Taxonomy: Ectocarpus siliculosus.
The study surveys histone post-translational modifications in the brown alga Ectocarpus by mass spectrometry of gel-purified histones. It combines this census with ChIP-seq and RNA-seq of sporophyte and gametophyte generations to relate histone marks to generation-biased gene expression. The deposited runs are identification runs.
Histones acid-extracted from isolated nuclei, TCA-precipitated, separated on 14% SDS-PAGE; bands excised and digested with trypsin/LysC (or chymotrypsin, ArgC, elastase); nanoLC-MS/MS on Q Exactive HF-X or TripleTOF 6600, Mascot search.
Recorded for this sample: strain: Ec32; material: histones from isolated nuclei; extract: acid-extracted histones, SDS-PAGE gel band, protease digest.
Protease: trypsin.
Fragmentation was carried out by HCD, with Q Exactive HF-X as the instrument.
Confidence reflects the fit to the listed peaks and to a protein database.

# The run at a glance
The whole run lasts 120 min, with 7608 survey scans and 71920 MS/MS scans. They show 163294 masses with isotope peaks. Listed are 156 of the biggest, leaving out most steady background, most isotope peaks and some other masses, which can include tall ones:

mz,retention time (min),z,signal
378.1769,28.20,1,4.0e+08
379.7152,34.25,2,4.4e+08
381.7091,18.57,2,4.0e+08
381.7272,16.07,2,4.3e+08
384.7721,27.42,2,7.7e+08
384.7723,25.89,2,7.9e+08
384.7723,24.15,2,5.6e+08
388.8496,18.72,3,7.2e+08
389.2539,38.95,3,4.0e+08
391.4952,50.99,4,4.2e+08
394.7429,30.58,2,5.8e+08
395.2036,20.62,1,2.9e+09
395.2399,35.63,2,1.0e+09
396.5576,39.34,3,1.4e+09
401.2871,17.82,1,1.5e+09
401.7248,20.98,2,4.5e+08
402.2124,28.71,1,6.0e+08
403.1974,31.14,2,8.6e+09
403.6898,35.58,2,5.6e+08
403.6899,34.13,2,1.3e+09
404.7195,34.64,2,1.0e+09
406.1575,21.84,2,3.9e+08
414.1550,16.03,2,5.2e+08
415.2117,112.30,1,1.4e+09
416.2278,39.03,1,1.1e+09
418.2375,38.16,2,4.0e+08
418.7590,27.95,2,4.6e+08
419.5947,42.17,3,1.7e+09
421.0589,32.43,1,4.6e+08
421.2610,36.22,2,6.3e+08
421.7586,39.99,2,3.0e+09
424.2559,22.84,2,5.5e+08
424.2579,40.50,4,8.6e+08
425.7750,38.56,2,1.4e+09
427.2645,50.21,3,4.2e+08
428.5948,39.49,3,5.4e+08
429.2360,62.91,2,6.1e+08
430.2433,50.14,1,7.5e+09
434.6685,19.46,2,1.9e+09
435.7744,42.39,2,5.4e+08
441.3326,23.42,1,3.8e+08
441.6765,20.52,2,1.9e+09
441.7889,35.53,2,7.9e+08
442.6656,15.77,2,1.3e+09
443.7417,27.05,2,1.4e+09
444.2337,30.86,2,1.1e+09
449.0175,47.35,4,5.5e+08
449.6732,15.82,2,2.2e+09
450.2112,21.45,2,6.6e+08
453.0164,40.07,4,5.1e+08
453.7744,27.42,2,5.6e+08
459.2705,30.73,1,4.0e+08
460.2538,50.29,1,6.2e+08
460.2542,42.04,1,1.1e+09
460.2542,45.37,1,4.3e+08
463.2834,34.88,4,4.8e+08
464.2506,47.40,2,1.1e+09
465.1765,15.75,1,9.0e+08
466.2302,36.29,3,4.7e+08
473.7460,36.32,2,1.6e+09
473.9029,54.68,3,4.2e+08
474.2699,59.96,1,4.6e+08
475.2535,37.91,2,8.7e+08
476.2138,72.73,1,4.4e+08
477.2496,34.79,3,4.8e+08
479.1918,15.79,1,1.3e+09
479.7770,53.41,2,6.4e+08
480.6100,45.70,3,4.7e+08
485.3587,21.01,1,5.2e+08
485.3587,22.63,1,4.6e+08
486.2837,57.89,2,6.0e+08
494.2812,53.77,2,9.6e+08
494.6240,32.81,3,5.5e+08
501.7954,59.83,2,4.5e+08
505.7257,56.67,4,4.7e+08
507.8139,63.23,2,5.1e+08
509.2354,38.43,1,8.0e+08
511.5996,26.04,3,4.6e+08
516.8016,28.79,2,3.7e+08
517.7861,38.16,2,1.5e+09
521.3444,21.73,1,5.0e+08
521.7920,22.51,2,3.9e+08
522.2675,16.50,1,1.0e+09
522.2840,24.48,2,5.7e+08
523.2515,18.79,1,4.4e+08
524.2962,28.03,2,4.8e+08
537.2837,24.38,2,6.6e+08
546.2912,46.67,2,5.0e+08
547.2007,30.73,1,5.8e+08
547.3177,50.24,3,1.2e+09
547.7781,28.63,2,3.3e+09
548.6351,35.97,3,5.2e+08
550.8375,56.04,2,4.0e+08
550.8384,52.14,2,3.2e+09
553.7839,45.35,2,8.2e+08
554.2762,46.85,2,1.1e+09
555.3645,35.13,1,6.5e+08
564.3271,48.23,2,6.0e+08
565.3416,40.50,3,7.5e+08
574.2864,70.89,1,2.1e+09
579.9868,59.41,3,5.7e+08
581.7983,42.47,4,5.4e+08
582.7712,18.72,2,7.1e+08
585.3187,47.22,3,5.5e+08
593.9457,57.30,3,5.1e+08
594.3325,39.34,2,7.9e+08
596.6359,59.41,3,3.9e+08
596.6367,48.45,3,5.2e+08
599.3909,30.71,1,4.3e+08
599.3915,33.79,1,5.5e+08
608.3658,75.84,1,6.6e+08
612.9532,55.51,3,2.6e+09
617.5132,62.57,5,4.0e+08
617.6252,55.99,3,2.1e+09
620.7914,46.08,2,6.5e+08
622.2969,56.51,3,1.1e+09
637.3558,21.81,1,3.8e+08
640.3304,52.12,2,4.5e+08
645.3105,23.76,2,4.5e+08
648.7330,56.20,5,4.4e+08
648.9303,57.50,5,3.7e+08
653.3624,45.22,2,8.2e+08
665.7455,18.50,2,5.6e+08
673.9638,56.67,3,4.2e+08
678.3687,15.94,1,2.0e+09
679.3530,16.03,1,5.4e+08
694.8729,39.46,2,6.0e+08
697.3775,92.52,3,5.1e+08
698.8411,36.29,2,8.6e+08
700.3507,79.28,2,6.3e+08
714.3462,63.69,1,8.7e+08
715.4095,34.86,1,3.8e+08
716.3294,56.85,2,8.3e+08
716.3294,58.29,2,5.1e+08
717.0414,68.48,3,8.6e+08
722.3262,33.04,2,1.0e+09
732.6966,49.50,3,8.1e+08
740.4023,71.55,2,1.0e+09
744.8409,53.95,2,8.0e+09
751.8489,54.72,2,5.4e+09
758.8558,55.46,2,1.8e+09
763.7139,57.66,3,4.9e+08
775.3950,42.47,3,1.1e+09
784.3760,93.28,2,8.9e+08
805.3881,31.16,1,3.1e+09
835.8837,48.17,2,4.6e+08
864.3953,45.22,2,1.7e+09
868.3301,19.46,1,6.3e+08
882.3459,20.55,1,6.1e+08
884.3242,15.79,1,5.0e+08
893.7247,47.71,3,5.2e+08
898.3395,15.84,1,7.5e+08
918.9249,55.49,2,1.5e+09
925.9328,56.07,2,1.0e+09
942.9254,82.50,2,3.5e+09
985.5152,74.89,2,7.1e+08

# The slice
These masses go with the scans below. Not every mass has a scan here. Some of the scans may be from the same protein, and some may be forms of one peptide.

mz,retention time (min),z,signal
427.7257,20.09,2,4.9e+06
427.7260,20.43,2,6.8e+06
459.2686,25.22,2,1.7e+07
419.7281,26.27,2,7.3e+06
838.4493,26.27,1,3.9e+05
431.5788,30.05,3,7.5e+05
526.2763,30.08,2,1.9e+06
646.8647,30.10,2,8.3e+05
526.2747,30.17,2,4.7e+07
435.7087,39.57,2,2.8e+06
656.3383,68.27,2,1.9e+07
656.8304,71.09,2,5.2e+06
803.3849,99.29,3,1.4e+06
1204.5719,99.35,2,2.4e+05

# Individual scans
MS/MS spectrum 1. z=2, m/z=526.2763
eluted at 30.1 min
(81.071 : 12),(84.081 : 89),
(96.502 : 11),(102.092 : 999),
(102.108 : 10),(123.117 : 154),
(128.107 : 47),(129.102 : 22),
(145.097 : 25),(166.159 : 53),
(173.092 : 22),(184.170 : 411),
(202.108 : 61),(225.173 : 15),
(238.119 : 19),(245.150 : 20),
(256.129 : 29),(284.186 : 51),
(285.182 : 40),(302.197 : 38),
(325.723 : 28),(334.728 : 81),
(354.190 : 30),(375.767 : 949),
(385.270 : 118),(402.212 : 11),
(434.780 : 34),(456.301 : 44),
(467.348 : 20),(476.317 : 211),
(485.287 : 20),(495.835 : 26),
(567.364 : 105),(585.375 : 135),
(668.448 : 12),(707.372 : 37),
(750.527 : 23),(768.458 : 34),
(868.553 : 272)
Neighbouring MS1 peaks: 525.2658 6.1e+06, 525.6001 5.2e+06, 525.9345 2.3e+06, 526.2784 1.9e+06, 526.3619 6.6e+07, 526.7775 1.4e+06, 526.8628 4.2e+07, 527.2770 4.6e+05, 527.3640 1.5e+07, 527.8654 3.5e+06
Best candidate: ATTAPAFSASK, uncertain, 60%; or anything else, uncertain, 40%
Source protein: DNA-binding protein HU (Esi_0076_0101, D8LST5), if the peptide is right
Ion assignments:
Imm-K-NH3	84.081
y1-H2O	129.102
a2	145.097
b2	173.092
b3-H2O	256.129
y7++	354.190
y7	707.372

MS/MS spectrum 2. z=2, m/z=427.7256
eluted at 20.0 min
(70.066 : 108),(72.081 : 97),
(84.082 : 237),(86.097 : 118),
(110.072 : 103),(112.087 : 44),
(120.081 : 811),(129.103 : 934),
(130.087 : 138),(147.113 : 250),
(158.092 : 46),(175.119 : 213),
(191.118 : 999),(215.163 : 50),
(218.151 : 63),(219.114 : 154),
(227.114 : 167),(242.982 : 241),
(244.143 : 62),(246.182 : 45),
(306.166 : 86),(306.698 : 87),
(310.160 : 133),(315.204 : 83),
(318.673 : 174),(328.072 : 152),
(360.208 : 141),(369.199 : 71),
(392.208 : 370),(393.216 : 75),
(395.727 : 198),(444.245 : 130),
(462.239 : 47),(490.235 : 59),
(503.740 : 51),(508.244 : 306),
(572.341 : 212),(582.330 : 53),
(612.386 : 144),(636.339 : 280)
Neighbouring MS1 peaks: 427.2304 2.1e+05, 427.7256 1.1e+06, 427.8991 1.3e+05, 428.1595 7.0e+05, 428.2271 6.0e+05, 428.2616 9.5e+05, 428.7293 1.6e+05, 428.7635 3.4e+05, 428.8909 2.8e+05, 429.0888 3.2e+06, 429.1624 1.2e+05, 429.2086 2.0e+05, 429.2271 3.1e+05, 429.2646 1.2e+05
Best candidate: AFKDM[Oxidation]VK, secure, 99%
Source protein: DNA-binding protein HU (Esi_0076_0101, D8LST5)
Ion assignments:
Imm-V	72.081
Imm-K-NH3	84.082
Imm-F	120.081
y1-H2O	129.103
y1-NH3	130.087
y1	147.113
a2	191.118
b2	219.114
y2	246.182
y5-NH3++	310.160
y5++	318.673
y6-CH4SO++	360.208
y6++	392.208
y3	393.216
p-CH4SO++	395.727
y4-CH4SO	444.245
b4	462.239
y4-H2O	490.235
y4	508.244
y5-CH4SO	572.341
y5	636.339

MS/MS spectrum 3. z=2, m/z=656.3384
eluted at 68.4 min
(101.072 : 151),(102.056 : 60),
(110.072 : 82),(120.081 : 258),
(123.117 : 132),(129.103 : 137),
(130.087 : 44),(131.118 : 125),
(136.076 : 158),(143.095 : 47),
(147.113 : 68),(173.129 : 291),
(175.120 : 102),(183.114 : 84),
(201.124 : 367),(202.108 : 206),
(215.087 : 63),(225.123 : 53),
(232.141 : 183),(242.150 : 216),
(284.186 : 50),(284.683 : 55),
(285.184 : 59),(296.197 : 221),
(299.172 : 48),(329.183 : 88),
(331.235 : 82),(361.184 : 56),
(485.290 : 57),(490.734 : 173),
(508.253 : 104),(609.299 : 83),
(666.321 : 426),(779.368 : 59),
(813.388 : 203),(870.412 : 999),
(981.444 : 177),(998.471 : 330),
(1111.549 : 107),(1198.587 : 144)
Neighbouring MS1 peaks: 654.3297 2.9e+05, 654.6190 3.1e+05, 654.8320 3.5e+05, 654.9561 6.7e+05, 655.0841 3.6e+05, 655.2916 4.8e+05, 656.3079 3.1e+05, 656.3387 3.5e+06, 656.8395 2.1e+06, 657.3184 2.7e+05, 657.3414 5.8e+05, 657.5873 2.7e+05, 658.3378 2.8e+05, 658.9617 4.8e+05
Best candidate: ISLQGFGTFEGR, secure, 99%
Source protein: DNA-binding protein HU (Esi_0076_0101, D8LST5)
Ion assignments:
Imm-Q	101.072
Imm-E	102.056
Imm-F	120.081
a2	173.129
y1	175.120
b2-H2O	183.114
b2	201.124
y2	232.141
internal-LQ	242.150
b3-H2O	296.197
internal-LQG	299.172
internal-SLQ	329.183
y3	361.184
y9-H2O++	490.734
y4	508.253
y5	609.299
y6	666.321
y7	813.388
y8	870.412
y9-NH3	981.444
y9	998.471
y10	1111.549
y11	1198.587

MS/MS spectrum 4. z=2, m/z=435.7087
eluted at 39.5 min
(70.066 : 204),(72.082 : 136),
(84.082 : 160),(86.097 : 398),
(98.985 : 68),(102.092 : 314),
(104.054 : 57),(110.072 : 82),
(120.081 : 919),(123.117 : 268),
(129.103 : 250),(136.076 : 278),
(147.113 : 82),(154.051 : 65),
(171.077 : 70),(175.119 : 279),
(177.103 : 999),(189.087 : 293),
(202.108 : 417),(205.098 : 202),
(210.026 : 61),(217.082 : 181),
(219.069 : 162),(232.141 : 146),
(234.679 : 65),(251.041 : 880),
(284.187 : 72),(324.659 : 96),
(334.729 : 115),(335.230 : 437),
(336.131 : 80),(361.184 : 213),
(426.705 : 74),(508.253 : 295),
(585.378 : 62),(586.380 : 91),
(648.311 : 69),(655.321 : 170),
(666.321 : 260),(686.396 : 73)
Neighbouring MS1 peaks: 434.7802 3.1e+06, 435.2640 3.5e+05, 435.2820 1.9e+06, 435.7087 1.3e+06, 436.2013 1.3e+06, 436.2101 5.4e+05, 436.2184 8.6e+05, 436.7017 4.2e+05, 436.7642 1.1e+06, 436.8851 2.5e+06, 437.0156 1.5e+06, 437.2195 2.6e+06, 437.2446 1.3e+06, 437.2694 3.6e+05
Relative to scan 3, this peptide measures about 441.26 Da lighter. Recurring here: that scan's y1, y2, y3, y4 and y6.
Best candidate: GFGTFEGR, secure, 99%
Source protein: DNA-binding protein HU (Esi_0076_0101, D8LST5)
Ion assignments:
Imm-F	120.081
y1	175.119
a2	177.103
b2	205.098
y2	232.141
y6-H2O++	324.659
y3	361.184
p-H2O++	426.705
y4	508.253
y6-H2O	648.311
y6	666.321

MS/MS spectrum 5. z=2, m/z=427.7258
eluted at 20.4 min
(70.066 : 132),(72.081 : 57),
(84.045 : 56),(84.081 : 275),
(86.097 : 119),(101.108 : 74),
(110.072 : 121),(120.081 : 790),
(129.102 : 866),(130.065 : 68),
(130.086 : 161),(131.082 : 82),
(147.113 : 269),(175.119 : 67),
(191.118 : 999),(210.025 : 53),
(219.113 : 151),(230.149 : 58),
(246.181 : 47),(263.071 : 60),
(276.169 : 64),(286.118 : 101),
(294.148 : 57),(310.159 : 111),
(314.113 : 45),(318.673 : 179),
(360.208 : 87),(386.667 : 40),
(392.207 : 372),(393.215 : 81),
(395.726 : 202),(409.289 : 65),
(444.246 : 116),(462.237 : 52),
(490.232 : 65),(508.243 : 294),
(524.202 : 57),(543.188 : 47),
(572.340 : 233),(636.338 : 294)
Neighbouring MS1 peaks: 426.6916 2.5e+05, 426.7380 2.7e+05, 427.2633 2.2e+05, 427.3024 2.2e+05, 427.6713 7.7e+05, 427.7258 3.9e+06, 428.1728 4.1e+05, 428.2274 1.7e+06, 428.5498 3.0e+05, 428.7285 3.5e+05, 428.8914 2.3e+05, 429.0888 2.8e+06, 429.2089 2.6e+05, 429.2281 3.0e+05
Same precursor as scan 2 and at about the same time. The peaks in common include that scan's b4, y1, y2, y3, y4, y5, y5++ and y6++.
Best candidate: AFKDM[Oxidation]VK, secure, 99%
Source protein: DNA-binding protein HU (Esi_0076_0101, D8LST5)
Ion assignments:
Imm-V	72.081
Imm-K-NH3	84.081
Imm-K	101.108
Imm-F	120.081
y1-H2O	129.102
y1-NH3	130.086
y1	147.113
a2	191.118
b2	219.113
y2	246.181
internal-DM[Oxidation]	263.071
internal-FK	276.169
y5-NH3++	310.159
y5++	318.673
y6-CH4SO++	360.208
y6++	392.207
y3	393.215
p-CH4SO++	395.726
y4-CH4SO	444.246
b4	462.237
y4-H2O	490.232
y4	508.243
y5-CH4SO	572.340
y5	636.338

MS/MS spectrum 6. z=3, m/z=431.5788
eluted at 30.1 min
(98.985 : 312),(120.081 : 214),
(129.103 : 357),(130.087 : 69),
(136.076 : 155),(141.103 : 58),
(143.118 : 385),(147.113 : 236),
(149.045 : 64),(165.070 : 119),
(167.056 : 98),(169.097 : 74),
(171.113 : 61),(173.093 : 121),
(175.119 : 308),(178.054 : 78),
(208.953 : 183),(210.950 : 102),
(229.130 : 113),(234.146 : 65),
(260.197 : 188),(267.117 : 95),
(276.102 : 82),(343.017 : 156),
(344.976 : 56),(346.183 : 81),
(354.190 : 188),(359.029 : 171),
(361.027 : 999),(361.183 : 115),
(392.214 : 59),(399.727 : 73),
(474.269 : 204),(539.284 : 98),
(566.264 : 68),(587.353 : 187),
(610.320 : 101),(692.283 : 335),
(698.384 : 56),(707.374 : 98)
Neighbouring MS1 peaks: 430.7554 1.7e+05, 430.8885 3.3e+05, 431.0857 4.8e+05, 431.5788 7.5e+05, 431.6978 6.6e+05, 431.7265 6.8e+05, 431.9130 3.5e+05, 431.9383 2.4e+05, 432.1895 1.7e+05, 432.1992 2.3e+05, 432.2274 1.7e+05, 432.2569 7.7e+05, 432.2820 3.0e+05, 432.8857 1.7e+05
Best candidate: IKATTAPAFSASK, secure, 99%
Source protein: DNA-binding protein HU (Esi_0076_0101, D8LST5)
Ion assignments:
Imm-F	120.081
y1-H2O	129.103
y1-NH3	130.087
y1	147.113
y2	234.146
y7++	354.190
y4	392.214
y5	539.284
y6	610.320
y7	707.374

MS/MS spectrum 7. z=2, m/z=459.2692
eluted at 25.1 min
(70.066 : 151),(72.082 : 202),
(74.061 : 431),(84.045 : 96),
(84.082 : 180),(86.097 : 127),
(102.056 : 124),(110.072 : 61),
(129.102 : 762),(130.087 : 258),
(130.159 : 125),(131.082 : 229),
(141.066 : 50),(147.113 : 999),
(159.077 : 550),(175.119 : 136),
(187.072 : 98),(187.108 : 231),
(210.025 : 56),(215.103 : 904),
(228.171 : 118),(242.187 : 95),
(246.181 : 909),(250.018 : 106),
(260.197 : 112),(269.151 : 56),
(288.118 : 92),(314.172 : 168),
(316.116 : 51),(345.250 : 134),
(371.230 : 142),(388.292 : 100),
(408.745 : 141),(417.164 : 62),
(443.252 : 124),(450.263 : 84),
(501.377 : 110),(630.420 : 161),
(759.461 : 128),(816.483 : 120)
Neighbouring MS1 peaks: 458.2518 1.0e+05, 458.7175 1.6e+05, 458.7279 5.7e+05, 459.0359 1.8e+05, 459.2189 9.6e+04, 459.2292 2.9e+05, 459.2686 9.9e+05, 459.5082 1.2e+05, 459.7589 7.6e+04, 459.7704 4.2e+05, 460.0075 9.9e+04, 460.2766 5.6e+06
Best candidate: TGEELKIK, secure, 99%
Source protein: DNA-binding protein HU (Esi_0076_0101, D8LST5)
Ion assignments:
a1	74.061
Imm-E-H2O	84.045
Imm-K-NH3	84.082
Imm-L/I	86.097
Imm-E	102.056
y1-H2O	129.102
y1-NH3	130.087
a2	131.082
b2-H2O	141.066
y1	147.113
b2	159.077
internal-GE	187.072
y2-H2O	242.187
y2	260.197
b3	288.118
internal-GEE	316.116
y6-H2O++	371.230
y3	388.292
y7++	408.745
b4	417.164
p-H2O++	450.263
y4	501.377
y5	630.420
y6	759.461
y7	816.483

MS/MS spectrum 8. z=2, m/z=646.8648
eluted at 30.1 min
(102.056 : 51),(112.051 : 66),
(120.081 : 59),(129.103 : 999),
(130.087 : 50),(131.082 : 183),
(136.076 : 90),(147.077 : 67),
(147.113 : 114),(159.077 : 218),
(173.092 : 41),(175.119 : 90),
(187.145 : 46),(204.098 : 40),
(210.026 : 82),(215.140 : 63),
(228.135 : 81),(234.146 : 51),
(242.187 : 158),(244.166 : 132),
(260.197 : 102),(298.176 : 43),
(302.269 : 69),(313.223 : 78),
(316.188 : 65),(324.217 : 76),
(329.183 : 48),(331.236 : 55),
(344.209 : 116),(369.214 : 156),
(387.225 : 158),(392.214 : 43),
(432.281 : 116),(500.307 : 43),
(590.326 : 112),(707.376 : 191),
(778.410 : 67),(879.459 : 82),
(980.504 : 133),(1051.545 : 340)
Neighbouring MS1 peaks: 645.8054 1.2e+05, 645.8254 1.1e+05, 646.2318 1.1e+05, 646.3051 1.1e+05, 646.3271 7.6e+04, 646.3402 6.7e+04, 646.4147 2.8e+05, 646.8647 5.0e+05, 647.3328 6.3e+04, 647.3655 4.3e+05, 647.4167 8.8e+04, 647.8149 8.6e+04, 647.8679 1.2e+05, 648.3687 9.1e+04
Same neutral mass as scan 6, at another charge and at about the same time. The peaks in common include scan 6's y1, y2, y4 and y7.
Best candidate: IKATTAPAFSASK, secure, 99%
Source protein: DNA-binding protein HU (Esi_0076_0101, D8LST5)
Ion assignments:
Imm-F	120.081
y1-H2O	129.103
y1-NH3	130.087
y1	147.113
y2	234.146
b2	242.187
b3	313.223
b8-NH3++	369.214
y4	392.214
y12++	590.326
y7	707.376
y8	778.410
y9	879.459
y10	980.504
y11	1051.545

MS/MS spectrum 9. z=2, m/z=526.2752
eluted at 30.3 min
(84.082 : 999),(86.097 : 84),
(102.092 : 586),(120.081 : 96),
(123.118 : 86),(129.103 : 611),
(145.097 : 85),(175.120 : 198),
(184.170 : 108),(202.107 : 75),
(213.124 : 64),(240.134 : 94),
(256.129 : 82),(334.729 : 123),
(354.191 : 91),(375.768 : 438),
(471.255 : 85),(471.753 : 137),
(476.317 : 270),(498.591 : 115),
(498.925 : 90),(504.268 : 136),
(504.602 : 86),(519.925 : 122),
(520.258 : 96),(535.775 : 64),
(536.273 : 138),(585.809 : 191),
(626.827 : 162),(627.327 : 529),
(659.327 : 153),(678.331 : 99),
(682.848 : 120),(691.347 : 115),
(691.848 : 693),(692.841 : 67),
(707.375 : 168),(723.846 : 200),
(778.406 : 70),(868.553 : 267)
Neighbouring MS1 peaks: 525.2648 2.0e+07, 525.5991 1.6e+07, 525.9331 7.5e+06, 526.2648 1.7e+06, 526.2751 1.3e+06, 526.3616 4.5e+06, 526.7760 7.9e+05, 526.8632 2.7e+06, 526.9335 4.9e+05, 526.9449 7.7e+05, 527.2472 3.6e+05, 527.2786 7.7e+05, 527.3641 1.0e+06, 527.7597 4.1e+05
Best candidate: ATTAPAFSASK, uncertain, 60%; or anything else, uncertain, 40%
Source protein: DNA-binding protein HU (Esi_0076_0101, D8LST5), if the peptide is right
Ion assignments:
Imm-K-NH3	84.082
Imm-F	120.081
y1-H2O	129.103
a2	145.097
b3-H2O	256.129
y7++	354.191
y7	707.375
y8	778.406

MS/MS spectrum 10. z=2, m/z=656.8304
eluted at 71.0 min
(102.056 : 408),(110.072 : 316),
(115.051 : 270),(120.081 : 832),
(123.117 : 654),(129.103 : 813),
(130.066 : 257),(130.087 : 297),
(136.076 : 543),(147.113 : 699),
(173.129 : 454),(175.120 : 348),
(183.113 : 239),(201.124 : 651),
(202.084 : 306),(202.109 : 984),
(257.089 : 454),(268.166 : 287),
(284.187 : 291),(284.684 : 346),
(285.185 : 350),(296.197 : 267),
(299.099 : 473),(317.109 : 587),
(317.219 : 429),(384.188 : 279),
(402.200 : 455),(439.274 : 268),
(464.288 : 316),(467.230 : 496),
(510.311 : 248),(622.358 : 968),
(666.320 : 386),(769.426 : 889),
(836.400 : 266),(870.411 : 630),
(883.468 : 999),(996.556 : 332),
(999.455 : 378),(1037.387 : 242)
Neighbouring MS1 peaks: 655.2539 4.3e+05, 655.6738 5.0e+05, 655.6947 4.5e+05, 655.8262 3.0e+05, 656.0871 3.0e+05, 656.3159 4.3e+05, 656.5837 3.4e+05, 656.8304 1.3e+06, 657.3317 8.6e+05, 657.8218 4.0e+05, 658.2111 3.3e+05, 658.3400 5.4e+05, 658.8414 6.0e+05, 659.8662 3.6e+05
Against scan 3, the neutral mass is about 0.98 Da heavier. Shared peaks include that scan's b2, y1, y6 and y8. Shifted by that mass: scan 3's y9 to 999.455.
Best candidate: ISLQ[Deamidated]GFGTFEGR, probable, 90%
Source protein: DNA-binding protein HU (Esi_0076_0101, D8LST5)
Ion assignments:
Imm-E	102.056
Imm-F	120.081
a2	173.129
y1	175.120
b2-H2O	183.113
b2	201.124
b3-H2O	296.197
y6	666.320
y8	870.411
y9	999.455

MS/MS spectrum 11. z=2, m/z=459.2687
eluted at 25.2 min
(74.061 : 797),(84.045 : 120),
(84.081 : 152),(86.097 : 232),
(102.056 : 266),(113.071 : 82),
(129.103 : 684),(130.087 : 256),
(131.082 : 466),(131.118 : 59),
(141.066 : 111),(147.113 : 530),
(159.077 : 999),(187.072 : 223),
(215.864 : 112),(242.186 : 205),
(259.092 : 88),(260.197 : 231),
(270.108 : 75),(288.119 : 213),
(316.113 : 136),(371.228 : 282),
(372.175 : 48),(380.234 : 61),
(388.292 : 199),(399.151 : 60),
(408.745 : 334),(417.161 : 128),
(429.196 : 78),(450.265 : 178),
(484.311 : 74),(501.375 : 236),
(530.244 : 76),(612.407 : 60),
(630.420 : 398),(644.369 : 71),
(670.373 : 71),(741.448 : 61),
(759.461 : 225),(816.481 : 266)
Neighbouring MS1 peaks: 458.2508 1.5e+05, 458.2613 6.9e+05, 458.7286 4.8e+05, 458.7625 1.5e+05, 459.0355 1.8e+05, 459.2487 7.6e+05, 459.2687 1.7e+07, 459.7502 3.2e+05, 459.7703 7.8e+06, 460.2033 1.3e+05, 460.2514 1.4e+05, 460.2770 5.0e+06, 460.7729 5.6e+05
Same precursor as scan 7 and at about the same time. Shared peaks include scan 7's y1, y2, y3, y4, y5, y6, y7 and y7++.
Best candidate: TGEELKIK, secure, 99%
Source protein: DNA-binding protein HU (Esi_0076_0101, D8LST5)
Ion assignments:
a1	74.061
Imm-E-H2O	84.045
Imm-K-NH3	84.081
Imm-L/I	86.097
Imm-E	102.056
y1-H2O	129.103
y1-NH3	130.087
a2	131.082
b2-H2O	141.066
y1	147.113
b2	159.077
internal-GE	187.072
y2-H2O	242.186
internal-EE	259.092
y2	260.197
b3-H2O	270.108
b3	288.119
internal-GEE	316.113
y6-H2O++	371.228
internal-EEL	372.175
y6++	380.234
y3	388.292
b4-H2O	399.151
y7++	408.745
b4	417.161
internal-GEEL	429.196
p-H2O++	450.265
internal-ELKI	484.311
y4	501.375
b5	530.244
y5-H2O	612.407
y5	630.420
y6-H2O	741.448
y6	759.461
y7	816.481

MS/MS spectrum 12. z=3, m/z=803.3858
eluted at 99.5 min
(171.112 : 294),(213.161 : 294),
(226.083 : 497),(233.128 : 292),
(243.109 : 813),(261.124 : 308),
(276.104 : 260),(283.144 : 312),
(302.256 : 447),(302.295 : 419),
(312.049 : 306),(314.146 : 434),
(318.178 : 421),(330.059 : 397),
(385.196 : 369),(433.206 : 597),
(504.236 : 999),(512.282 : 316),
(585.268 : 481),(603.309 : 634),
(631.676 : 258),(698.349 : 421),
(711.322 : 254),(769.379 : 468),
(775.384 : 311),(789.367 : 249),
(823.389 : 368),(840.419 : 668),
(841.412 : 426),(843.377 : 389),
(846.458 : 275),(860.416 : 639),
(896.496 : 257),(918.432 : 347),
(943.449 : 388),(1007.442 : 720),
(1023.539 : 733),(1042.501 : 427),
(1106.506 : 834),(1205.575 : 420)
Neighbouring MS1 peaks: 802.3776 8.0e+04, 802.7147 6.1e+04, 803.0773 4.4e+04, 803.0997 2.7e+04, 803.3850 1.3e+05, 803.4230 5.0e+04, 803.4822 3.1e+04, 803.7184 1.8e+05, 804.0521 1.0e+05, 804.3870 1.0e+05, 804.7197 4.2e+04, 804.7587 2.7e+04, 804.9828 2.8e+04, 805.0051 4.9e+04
Best candidate: NQAEAALAAFTDVVM[Oxidation]QEVADGNK, secure, 99%
Source protein: DNA-binding protein HU (Esi_0076_0101, D8LST5)
Ion assignments:
internal-VA	171.112
b2-NH3	226.083
b2	243.109
b3	314.146
y3	318.178
y4	433.206
y5	504.236
b6	585.268
y6	603.309
b7	698.349
y13++	711.322
b8	769.379
b9-NH3	823.389
b9	840.419
y8-NH3	843.377
y8	860.416
y9-CH4SO	943.449
y9	1007.442
y10	1106.506
y11	1205.575

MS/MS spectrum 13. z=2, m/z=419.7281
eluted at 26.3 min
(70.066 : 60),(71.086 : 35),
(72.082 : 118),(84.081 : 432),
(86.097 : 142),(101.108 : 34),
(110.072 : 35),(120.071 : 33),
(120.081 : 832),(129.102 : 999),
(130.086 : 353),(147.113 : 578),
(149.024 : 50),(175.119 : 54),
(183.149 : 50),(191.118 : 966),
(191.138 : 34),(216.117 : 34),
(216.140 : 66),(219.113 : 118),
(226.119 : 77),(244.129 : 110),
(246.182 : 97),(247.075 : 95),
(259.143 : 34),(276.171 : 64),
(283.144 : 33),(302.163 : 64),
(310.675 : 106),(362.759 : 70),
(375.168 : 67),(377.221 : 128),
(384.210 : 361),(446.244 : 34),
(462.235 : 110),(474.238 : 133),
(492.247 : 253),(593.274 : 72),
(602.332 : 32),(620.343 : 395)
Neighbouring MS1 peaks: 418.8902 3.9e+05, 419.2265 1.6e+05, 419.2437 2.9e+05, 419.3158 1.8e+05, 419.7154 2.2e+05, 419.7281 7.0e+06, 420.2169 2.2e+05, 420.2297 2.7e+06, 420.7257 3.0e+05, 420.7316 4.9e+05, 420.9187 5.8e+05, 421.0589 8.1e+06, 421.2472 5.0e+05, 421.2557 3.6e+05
Against scan 2, the neutral mass is about 16.00 Da lighter. Recurring here: that scan's b2, b4, y1 and y2. Moved by the same mass, divided by the ion's charge: that scan's y3 to 377.221, y4 to 492.247, y5 to 620.343, y5++ to 310.675, y6++ to 384.210.
Best candidate: AFKDMVK, secure, 99%
Source protein: DNA-binding protein HU (Esi_0076_0101, D8LST5)
Ion assignments:
Imm-V	72.082
Imm-K-NH3	84.081
Imm-K	101.108
Imm-F	120.081
y1-H2O	129.102
y1-NH3	130.086
y1	147.113
a2	191.118
b2	219.113
internal-KD	244.129
y2	246.182
internal-DM	247.075
internal-FK	276.171
y5-NH3++	302.163
y5++	310.675
internal-KDM	375.168
y3	377.221
y6++	384.210
b4	462.235
y4-H2O	474.238
y4	492.247
b5	593.274
y5-H2O	602.332
y5	620.343

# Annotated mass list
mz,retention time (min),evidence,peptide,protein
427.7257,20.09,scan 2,AFKDM[Oxidation]VK,DNA-binding protein HU (D8LST5)
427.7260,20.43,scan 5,AFKDM[Oxidation]VK,DNA-binding protein HU (D8LST5)
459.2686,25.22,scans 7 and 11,TGEELKIK,DNA-binding protein HU (D8LST5)
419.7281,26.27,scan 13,AFKDMVK,DNA-binding protein HU (D8LST5)
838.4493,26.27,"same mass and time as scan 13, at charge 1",AFKDMVK,DNA-binding protein HU (D8LST5)
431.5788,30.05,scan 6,IKATTAPAFSASK,DNA-binding protein HU (D8LST5)
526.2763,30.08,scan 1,ATTAPAFSASK (uncertain),"DNA-binding protein HU (D8LST5), if the peptide is right"
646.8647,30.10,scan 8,IKATTAPAFSASK,DNA-binding protein HU (D8LST5)
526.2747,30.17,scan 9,ATTAPAFSASK (uncertain),"DNA-binding protein HU (D8LST5), if the peptide is right"
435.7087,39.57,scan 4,GFGTFEGR,DNA-binding protein HU (D8LST5)
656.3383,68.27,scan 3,ISLQGFGTFEGR,DNA-binding protein HU (D8LST5)
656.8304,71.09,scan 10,ISLQ[Deamidated]GFGTFEGR,DNA-binding protein HU (D8LST5)
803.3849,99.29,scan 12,NQAEAALAAFTDVVM[Oxidation]QEVADGNK,DNA-binding protein HU (D8LST5)
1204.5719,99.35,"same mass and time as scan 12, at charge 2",NQAEAALAAFTDVVM[Oxidation]QEVADGNK,DNA-binding protein HU (D8LST5)

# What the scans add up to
- Scans 2, 3, 4, 5, 6, 7, 8, 10, 11, 12 and 13: 6 peptides of DNA-binding protein HU (Esi_0076_0101, D8LST5). These scans cover residues 85-119 and 131-156 of its 161 residues. Scans 1 and 9 may belong here too.